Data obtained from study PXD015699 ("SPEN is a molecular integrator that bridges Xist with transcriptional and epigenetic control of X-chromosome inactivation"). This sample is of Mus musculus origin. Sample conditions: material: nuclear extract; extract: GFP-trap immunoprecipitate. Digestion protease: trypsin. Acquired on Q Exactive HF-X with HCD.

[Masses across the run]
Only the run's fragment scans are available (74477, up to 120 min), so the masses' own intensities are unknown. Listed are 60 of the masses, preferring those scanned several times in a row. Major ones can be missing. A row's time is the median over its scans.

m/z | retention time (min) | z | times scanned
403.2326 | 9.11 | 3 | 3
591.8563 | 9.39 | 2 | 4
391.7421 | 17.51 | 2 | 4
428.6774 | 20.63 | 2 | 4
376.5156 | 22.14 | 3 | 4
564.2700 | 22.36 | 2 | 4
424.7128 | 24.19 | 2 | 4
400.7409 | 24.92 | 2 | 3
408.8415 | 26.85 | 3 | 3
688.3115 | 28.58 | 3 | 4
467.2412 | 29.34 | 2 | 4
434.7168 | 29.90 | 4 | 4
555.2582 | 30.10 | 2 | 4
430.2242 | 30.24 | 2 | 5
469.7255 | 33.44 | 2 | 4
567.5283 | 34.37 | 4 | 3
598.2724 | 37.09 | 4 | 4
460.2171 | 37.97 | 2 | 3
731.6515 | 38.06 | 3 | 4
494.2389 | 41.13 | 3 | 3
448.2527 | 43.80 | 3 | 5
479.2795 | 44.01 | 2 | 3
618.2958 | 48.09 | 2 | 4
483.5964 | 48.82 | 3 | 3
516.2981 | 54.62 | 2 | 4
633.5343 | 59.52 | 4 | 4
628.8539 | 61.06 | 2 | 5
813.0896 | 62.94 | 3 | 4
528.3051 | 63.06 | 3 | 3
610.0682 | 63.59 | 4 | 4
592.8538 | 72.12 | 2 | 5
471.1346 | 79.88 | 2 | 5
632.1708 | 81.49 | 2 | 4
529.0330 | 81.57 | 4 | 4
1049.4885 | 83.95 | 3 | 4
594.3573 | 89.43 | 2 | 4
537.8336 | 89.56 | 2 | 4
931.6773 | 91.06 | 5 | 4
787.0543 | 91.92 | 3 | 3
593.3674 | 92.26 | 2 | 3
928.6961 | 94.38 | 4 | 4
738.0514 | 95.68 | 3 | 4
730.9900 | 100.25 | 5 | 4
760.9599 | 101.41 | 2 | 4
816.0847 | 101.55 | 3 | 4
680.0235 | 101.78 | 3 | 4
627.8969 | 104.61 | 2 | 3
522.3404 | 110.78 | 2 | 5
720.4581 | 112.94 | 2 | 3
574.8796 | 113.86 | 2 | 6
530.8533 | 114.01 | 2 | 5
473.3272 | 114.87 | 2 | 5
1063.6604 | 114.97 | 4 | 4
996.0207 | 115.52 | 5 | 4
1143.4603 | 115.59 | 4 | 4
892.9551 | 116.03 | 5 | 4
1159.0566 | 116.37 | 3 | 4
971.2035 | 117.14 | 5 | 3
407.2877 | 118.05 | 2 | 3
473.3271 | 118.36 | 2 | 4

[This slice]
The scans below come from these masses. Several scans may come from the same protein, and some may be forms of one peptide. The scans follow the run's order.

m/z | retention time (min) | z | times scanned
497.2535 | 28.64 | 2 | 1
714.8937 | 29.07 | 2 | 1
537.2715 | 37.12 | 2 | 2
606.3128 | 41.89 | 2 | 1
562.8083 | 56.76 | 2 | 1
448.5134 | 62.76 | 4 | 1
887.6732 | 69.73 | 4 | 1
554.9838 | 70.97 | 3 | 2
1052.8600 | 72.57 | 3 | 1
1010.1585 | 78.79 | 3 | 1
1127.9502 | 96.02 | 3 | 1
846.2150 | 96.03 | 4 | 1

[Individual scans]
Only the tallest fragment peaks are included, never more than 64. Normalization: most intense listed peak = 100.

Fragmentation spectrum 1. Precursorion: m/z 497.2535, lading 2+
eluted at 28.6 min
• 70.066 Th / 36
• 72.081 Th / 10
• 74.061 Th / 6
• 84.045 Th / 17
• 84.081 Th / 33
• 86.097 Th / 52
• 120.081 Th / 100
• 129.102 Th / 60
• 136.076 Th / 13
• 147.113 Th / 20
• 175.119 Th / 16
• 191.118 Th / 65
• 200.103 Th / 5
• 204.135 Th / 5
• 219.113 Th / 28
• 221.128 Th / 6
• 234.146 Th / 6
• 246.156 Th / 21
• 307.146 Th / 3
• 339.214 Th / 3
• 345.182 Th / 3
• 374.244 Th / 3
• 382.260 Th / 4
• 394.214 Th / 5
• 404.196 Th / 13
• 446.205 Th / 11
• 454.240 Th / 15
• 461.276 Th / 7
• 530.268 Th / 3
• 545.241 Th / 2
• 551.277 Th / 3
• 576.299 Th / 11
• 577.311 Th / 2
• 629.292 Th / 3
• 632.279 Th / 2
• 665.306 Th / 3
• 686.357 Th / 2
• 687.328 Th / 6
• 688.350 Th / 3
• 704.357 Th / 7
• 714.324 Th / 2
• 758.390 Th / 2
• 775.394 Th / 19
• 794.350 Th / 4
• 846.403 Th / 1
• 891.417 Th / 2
Putative peptide: AFAQDSNLK, probability 0.99
Fragment ions:
84.045: immonium Q-NH3
84.081: immonium K-NH3
86.097: immonium L/I
120.081: immonium F
129.102: y1-H2O
147.113: y1
191.118: a2
200.103: int(AQ)
219.113: b2
374.244: y3
461.276: y4
576.299: y5
687.328: y6-NH3
704.357: y6
775.394: y7

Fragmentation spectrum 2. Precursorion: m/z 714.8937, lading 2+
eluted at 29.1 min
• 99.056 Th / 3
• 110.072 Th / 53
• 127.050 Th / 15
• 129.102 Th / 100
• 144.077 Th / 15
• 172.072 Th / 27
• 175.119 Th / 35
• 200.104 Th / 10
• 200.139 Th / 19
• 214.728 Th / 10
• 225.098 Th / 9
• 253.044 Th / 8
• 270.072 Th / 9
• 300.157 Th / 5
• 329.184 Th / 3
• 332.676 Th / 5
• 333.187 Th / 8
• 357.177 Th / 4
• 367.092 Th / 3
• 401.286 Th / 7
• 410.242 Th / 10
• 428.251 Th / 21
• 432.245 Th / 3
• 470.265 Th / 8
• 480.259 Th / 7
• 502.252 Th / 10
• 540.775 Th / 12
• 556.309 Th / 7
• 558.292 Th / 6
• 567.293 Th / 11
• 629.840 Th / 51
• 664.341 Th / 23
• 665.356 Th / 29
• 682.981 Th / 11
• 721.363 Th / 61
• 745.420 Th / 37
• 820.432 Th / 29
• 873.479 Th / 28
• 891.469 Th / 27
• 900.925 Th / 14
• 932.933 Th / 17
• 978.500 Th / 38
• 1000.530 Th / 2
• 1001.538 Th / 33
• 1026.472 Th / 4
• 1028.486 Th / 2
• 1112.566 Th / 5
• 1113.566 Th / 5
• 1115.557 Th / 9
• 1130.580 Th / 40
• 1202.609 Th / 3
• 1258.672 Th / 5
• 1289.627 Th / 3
Putative peptide: VAKEQQGSAELLR, probability 0.99
Fragment ions:
175.119: y1
329.184: int(AKE)
401.286: y3
410.242: b4-H2O
428.251: b4
556.309: b5
629.840: y11(2+)
665.356: y12(2+)
745.420: y7
873.479: y8
1001.538: y9
1112.566: y10-H2O
1113.566: y10-H2O isotope
1130.580: y10
1258.672: y11
Another precursor seems to contribute: NGDNNSSNHNGEGNGPSSHSAVGPSFTGR (4+), giving b2 172.072, y3 333.187, y4 480.259, y6 664.341, y7 721.363, y8 820.432, y9 891.469, y10 978.500, y11 1115.557, y13 1289.627

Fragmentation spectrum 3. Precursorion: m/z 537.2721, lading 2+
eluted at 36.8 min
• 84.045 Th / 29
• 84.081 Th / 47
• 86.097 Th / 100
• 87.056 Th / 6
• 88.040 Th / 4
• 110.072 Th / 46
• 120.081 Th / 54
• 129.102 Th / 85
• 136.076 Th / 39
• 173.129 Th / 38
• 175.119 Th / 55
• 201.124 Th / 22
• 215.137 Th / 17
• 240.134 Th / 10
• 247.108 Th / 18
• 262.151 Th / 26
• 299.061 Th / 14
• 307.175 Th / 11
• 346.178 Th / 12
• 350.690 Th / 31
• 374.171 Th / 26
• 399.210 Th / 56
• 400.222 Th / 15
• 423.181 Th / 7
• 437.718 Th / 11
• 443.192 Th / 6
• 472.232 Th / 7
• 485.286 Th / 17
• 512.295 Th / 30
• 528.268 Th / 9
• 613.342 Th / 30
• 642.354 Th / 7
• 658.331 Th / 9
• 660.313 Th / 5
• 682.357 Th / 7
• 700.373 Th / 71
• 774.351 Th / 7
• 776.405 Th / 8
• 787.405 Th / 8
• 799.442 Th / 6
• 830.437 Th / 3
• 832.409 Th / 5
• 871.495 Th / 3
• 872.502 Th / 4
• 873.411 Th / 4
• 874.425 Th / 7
Putative peptide: (pyro)-QYVSTIHSR, probability 0.99
Fragment ions:
84.045: a1
86.097: immonium L/I
110.072: immonium H
136.076: immonium Y
175.119: y1
215.137: int(TI)
247.108: a2
262.151: y2
307.175: y5(2+)
346.178: a3
350.690: y6(2+)
374.171: b3
399.210: y3
400.222: y7(2+)
443.192: b4-H2O
512.295: y4
528.268: parent-H2O(2+)
613.342: y5
682.357: y6-H2O
700.373: y6
799.442: y7

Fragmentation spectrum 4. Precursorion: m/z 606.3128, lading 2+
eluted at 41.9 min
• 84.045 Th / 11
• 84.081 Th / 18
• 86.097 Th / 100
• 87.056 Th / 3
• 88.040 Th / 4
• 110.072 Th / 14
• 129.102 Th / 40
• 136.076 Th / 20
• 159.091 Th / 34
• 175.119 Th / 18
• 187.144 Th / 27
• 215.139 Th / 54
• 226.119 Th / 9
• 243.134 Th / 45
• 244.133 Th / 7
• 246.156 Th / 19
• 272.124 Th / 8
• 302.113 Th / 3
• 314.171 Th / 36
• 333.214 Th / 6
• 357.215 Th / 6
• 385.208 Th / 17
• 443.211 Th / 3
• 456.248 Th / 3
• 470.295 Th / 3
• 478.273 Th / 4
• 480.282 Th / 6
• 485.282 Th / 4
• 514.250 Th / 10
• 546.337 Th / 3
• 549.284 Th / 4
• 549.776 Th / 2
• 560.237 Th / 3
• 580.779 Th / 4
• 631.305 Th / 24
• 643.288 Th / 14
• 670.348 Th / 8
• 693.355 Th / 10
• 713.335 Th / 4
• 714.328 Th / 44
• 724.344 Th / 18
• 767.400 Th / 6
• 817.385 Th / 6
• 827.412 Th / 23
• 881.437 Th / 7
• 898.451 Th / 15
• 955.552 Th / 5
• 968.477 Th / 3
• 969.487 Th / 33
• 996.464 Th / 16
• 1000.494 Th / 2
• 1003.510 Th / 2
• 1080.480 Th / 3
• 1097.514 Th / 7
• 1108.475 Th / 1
Putative peptide: LEAAIAEAEER(+10), probability 0.99
Fragment ions:
84.045: immonium E-H2O
86.097: immonium L/I
215.139: a2
243.134: b2
272.124: int(EAA)
314.171: b3
357.215: a4
385.208: b4
443.211: y3
480.282: b5-H2O
514.250: y4
643.288: y5
714.328: y6
827.412: y7
898.451: b9
969.487: y9

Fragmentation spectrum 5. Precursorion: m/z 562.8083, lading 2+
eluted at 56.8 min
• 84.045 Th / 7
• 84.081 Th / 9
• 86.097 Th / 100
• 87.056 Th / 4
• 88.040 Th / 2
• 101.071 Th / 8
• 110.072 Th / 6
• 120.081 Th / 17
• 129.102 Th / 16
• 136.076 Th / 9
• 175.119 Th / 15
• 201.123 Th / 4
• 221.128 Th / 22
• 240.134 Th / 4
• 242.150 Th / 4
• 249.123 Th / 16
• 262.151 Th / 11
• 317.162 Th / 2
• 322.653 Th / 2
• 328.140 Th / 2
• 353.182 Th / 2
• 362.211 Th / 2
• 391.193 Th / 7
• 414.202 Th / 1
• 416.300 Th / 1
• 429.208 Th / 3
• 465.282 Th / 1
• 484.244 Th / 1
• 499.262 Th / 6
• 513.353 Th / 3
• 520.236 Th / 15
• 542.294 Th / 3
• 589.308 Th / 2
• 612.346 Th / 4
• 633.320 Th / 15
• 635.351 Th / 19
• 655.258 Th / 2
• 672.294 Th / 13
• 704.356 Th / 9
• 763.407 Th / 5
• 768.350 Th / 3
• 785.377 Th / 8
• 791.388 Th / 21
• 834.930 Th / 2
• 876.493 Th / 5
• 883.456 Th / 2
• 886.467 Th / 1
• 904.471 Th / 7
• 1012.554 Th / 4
Putative peptide: TFLQPSYLR, probability 0.60
Fragment ions:
84.045: immonium Q-NH3
86.097: immonium L/I
101.071: immonium Q
120.081: immonium F
136.076: immonium Y
175.119: y1
221.128: a2
242.150: int(LQ)
249.123: b2
362.211: b3
635.351: y5
763.407: y6
876.493: y7
Another precursor seems to contribute: NEKDNALLSAIEESR (3+), giving y2 262.151, y3 391.193, y4 520.236, y5 633.320, b6 672.294, y6 704.356, b7 785.377, y7 791.388, y8 904.471

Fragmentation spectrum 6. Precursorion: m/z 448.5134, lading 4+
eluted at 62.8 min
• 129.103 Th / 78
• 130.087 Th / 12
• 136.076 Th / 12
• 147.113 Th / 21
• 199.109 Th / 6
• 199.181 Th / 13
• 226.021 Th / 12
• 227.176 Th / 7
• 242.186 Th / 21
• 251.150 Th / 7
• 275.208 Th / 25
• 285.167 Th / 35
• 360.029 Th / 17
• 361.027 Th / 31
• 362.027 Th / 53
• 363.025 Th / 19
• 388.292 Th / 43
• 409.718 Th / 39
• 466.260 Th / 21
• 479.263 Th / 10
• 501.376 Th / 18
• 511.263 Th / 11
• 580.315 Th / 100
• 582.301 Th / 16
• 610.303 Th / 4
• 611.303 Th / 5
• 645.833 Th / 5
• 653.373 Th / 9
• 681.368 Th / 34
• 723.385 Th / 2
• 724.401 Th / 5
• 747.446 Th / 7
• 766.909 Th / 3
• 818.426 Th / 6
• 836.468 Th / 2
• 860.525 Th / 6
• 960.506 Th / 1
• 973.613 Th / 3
Putative peptide: RQPEAVHLLDMILKK, probability 0.99
Fragment ions:
129.103: y1-H2O
130.087: y1-NH3
147.113: y1
199.181: int(LL-CO)
227.176: int(LL)
242.186: int(LK)
251.150: int(HL)
275.208: y2
285.167: b2
388.292: y3
409.718: b7(2+)
466.260: b8(2+)
479.263: int(HLLD)
501.376: y4
511.263: b4
580.315: b10(2+)
582.301: b5
645.833: b11(2+)
653.373: a6
681.368: b6
747.446: y6
818.426: b7
860.525: y7
973.613: y8

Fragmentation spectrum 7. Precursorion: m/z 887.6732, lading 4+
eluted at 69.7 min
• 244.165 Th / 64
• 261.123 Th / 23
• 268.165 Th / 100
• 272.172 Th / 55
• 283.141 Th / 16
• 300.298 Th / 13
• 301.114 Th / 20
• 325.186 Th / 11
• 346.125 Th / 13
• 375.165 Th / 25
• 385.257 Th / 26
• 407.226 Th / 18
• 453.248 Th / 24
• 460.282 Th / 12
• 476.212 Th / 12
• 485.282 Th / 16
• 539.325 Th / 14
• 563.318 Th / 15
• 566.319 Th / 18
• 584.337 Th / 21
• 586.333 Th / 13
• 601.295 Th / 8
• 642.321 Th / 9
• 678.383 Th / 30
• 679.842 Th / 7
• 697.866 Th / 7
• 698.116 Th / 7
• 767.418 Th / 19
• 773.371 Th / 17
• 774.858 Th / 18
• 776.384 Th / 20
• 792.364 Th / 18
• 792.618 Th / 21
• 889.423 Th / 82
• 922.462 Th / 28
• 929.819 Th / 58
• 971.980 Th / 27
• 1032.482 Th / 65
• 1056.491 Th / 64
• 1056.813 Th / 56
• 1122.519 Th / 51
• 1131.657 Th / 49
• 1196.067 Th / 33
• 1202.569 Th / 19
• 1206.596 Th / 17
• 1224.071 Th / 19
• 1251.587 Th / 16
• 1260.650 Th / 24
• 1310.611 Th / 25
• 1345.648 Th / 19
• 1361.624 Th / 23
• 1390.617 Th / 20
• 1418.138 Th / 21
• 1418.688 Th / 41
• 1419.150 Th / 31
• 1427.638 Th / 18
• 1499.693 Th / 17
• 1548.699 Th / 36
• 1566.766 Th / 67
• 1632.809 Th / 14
Putative peptide: GQPVAPYNTTQFLMDDHDQEEPDLKTGLYPK, probability 0.90
Fragment ions:
244.165: y2
268.165: int(PVA)
283.141: b3
325.186: int(QPV)
375.165: int(PYN)
407.226: y3
453.248: b5
460.282: y8(2+)
476.212: int(PYNT)
566.319: y10(2+)
642.321: int(PVAPYN)
678.383: y6
1032.482: y26(3+)
1122.519: y19(2+)
1131.657: y10
1196.067: y20(2+)
1251.587: y21-NH3(2+)
1310.611: y22(2+)
1418.138: y24(2+)
1499.693: y25(2+)
1632.809: y14

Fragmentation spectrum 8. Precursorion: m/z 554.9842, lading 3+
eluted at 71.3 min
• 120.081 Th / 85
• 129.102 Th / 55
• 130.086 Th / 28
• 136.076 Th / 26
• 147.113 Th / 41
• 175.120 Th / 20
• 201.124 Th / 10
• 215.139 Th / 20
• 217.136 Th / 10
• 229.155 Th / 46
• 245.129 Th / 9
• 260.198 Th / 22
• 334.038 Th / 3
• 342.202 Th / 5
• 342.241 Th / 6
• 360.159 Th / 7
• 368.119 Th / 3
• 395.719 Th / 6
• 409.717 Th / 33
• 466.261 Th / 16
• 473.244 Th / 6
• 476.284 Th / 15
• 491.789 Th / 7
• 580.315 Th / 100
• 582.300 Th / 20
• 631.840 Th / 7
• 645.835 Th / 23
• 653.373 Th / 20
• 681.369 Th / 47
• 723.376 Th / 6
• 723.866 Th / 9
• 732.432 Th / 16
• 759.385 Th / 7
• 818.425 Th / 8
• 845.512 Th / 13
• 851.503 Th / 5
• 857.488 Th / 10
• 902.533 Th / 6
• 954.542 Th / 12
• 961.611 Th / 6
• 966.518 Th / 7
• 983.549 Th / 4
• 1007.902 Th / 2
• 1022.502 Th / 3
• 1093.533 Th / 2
Relative to scan 6, the neutral mass is about 128.09 Da lighter. Shared peaks include scan 6's b5, b6, b7, b7(2+), b8(2+), b10(2+), b11(2+) and y1. Shifted by that mass: scan 6's y3 to 260.198 (y2 here), y7 to 732.432 (y6 here), y8 to 845.512 (y7 here).
Putative peptide: RQPEAVHLLDMILK, probability 0.99
Fragment ions:
129.102: y1-H2O
130.086: y1-NH3
147.113: y1
260.198: y2
342.202: int(LLD)
360.159: int(LDM)
409.717: b7(2+)
466.261: b8(2+)
473.244: int(LLDM)
491.789: y8(2+)
580.315: b10(2+)
582.300: b5
645.835: b11(2+)
653.373: a6
681.369: b6
732.432: y6
818.425: b7
845.512: y7

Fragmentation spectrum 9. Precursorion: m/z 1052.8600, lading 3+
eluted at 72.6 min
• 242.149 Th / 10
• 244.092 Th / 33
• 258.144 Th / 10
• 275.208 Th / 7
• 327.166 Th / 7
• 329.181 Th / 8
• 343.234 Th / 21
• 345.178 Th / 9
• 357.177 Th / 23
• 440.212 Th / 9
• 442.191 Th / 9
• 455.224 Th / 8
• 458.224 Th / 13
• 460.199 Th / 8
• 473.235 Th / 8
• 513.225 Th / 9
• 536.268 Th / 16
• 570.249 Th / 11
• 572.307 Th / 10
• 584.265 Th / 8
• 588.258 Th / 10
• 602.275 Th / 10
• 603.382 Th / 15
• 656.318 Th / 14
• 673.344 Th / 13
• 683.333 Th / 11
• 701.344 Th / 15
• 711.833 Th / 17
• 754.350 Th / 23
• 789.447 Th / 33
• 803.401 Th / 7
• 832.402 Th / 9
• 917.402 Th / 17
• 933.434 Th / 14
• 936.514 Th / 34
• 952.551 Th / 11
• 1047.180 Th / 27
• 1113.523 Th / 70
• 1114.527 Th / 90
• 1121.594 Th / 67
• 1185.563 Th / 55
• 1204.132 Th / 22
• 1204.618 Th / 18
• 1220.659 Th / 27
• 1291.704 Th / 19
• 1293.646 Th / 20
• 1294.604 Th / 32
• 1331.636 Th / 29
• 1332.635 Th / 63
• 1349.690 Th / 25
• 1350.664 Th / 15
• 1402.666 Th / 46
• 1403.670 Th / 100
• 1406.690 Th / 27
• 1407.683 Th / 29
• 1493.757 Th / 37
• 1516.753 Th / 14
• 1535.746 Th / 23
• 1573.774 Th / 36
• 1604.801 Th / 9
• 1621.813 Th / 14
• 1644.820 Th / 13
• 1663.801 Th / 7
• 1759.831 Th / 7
Putative peptide: SGLSQVNQHDIDQLQSDAVNAFGESLQKK, probability 0.99
Fragment ions:
258.144: b3
275.208: y2
327.166: b4-H2O
329.181: int(LSQ)
345.178: b4
357.177: int(IDQ)
455.224: b5-H2O
458.224: int(ESLQ)
473.235: b5
572.307: b6
603.382: y5
711.833: b13(2+)
789.447: y7
832.402: b15(2+)
933.434: b17(2+)
936.514: y8
1047.180: parent-NH3(3+)
1121.594: y10
1220.659: y11
1291.704: y12
1294.604: b12
1406.690: y25(2+)
1493.757: y14
1535.746: b14
1604.801: y15-NH3
1621.813: y15
1663.801: b15

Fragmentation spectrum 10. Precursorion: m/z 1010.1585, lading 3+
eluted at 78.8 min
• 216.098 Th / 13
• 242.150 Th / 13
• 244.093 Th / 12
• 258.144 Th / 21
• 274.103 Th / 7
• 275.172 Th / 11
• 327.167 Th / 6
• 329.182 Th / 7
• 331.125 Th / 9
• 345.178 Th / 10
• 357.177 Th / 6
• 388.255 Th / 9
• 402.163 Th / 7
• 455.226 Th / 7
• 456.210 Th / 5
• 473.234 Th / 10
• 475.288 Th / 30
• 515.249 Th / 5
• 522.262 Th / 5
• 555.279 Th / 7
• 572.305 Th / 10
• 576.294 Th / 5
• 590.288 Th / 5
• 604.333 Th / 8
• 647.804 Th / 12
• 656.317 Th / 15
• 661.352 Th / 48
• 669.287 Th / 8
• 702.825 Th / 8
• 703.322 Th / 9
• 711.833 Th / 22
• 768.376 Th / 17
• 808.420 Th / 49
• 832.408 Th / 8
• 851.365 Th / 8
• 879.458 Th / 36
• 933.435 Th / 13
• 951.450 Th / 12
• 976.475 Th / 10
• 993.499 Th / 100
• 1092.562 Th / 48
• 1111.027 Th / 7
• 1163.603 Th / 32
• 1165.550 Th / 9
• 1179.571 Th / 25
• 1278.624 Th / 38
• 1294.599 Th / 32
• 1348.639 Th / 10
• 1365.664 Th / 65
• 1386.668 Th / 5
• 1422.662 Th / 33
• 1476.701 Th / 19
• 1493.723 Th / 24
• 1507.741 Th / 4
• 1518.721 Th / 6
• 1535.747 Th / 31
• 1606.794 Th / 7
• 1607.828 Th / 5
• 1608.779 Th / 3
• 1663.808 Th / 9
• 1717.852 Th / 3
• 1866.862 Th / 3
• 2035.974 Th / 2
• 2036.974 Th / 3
Relative to scan 9, this peptide measures about 128.10 Da lighter. Shared peaks include that scan's b5, b6, b12, b13(2+), b14, b15, b15(2+) and b17(2+). Moved by the same mass: scan 9's y5 to 475.288 (y4 here), y7 to 661.352 (y6 here), y8 to 808.420 (y7 here), y10 to 993.499 (y9 here), y11 to 1092.562 (y10 here).
Putative peptide: SGLSQVNQHDIDQLQSDAVNAFGESLQK, probability 0.99
Fragment ions:
216.098: int(SQ)
242.150: int(QL)
244.093: int(DQ)
258.144: b3
274.103: int(SDA)
275.172: y2
327.167: b4-H2O
329.182: int(LSQ)
331.125: int(QSD)
345.178: b4
357.177: int(IDQ)
388.255: y3
402.163: int(QSDA)
455.226: b5-H2O
456.210: b5-NH3
473.234: b5
475.288: y4
555.279: b6-NH3
572.305: b6
590.288: b11(2+)
604.333: y5
647.804: b12(2+)
661.352: y6
702.825: b13-H2O(2+)
703.322: b13-NH3(2+)
711.833: b13(2+)
768.376: b14(2+)
808.420: y7
832.408: b15(2+)
879.458: y8
933.435: b17(2+)
976.475: y9-NH3
993.499: y9
1092.562: y10
1111.027: b21(2+)
1163.603: y11
1179.571: b11
1278.624: y12
1294.599: b12
1348.639: y13-NH3
1365.664: y13
1422.662: b13
1476.701: y14-NH3
1493.723: y14
1507.741: a14
1518.721: b14-NH3
1535.747: b14
1606.794: y15
1663.808: b15
1717.852: y16-NH3
2035.974: b19
2036.974: b19 isotope

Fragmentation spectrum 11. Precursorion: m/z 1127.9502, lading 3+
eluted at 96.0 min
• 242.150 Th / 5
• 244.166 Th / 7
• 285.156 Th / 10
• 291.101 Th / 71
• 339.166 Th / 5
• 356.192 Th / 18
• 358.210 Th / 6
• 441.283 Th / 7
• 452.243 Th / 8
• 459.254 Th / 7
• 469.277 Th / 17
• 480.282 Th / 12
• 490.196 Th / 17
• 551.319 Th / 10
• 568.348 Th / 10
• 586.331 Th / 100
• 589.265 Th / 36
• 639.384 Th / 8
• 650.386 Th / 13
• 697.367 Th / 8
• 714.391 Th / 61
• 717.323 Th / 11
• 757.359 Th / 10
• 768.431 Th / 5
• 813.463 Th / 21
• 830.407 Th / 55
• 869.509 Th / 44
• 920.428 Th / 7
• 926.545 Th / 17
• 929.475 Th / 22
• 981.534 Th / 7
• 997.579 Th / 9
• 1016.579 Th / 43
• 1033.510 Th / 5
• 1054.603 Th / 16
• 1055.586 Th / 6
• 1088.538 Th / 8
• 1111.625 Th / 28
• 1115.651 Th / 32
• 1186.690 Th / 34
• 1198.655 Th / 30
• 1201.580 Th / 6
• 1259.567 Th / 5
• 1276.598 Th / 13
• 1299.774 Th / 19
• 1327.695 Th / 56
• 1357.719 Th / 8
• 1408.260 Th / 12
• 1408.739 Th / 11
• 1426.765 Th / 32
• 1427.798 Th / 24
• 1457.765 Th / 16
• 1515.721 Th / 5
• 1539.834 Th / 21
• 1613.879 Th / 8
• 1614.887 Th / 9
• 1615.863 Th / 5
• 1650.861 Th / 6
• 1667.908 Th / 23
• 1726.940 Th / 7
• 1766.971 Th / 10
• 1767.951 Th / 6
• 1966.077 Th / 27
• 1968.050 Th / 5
Putative peptide: AIGNIVTGTDEQTQKVIDAGALAVFPSLLTNPK, probability 0.90
Fragment ions:
242.150: b3
244.166: y2
285.156: int(IGN)
339.166: b4-NH3
356.192: b4
358.210: y3
441.283: a5
452.243: b5-NH3
459.254: y4
469.277: b5
551.319: b6-NH3
568.348: b6
650.386: y12(2+)
869.509: y8
1016.579: y9
1033.510: b21-NH3(2+)
1115.651: y10
1186.690: y11
1299.774: y12
1427.798: y14
1613.879: y16
1614.887: y16 isotope
1726.940: y17

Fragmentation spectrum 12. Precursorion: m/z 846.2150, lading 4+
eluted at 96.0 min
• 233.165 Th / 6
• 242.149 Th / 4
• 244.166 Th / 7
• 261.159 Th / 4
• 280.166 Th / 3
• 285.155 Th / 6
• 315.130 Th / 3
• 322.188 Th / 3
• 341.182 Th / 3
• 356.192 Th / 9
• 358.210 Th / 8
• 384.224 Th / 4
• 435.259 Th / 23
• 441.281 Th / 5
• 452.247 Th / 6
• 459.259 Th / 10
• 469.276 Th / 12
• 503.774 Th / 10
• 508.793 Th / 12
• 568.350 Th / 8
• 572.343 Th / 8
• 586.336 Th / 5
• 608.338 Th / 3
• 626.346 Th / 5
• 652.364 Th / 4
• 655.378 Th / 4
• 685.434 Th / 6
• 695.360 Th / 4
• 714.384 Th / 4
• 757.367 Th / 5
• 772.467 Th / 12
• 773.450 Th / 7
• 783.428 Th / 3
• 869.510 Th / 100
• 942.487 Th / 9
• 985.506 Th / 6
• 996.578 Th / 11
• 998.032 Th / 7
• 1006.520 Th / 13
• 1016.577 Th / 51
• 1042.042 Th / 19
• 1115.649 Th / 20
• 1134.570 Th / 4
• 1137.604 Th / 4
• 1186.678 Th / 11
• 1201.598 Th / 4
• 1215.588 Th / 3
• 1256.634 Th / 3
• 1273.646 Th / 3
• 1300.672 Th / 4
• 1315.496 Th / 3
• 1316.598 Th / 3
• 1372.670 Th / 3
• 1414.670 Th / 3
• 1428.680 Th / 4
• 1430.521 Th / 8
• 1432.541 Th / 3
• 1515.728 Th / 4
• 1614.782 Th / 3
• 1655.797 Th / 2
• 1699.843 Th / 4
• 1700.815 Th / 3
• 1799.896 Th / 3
The same neutral mass as scan 11, in a different charge state and at about the same time. Recurring here: that scan's b6, y2, y3, y4, y8, y9, y10 and y11.
Putative peptide: AIGNIVTGTDEQTQKVIDAGALAVFPSLLTNPK, probability 0.99
Fragment ions:
242.149: b3
244.166: y2
285.155: int(IGN)
315.130: int(DAGA)
341.182: y3-NH3
356.192: b4
358.210: y3
384.224: int(GNIV)
435.259: y8(2+)
441.281: a5
452.247: b5-NH3
459.259: y4
469.276: b5
508.793: y9(2+)
568.350: b6
572.343: y5
652.364: b7-NH3
685.434: y6
772.467: y7
869.510: y8
942.487: b10
1006.520: b20(2+)
1016.577: y9
1042.042: b21(2+)
1115.649: y10
1186.678: y11
1428.680: b14

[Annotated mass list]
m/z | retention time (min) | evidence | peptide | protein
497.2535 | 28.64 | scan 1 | AFAQDSNLK | Predicted gene 17067 (E9Q6S4)
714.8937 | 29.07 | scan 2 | VAKEQQGSAELLR | Nup205
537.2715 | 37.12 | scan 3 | (pyro)-QYVSTIHSR | Nup205
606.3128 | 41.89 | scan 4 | LEAAIAEAEER(+10) | -
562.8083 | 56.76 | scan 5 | TFLQPSYLR (uncertain) | Predicted gene 17067 (E9Q6S4), if the peptide is right
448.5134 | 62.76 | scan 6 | RQPEAVHLLDMILKK | Nup205
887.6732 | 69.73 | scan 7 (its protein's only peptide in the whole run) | GQPVAPYNTTQFLMDDHDQEEPDLKTGLYPK | Hexim1 (rests on one peptide)
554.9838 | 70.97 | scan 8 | RQPEAVHLLDMILK | Nup205
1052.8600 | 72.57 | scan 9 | SGLSQVNQHDIDQLQSDAVNAFGESLQKK | Nup205
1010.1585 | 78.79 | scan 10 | SGLSQVNQHDIDQLQSDAVNAFGESLQK | Nup205
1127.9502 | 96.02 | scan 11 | AIGNIVTGTDEQTQKVIDAGALAVFPSLLTNPK | Kpna2
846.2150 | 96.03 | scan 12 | AIGNIVTGTDEQTQKVIDAGALAVFPSLLTNPK | Kpna2

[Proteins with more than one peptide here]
- Scans 2, 3, 6, 8, 9 and 10: 6 peptides of MKIAA0225 protein (Nup205, Q6ZQG1). These scans cover residues 90-104, 364-372, 1622-1634 and 2005-2033 of its 2067 residues.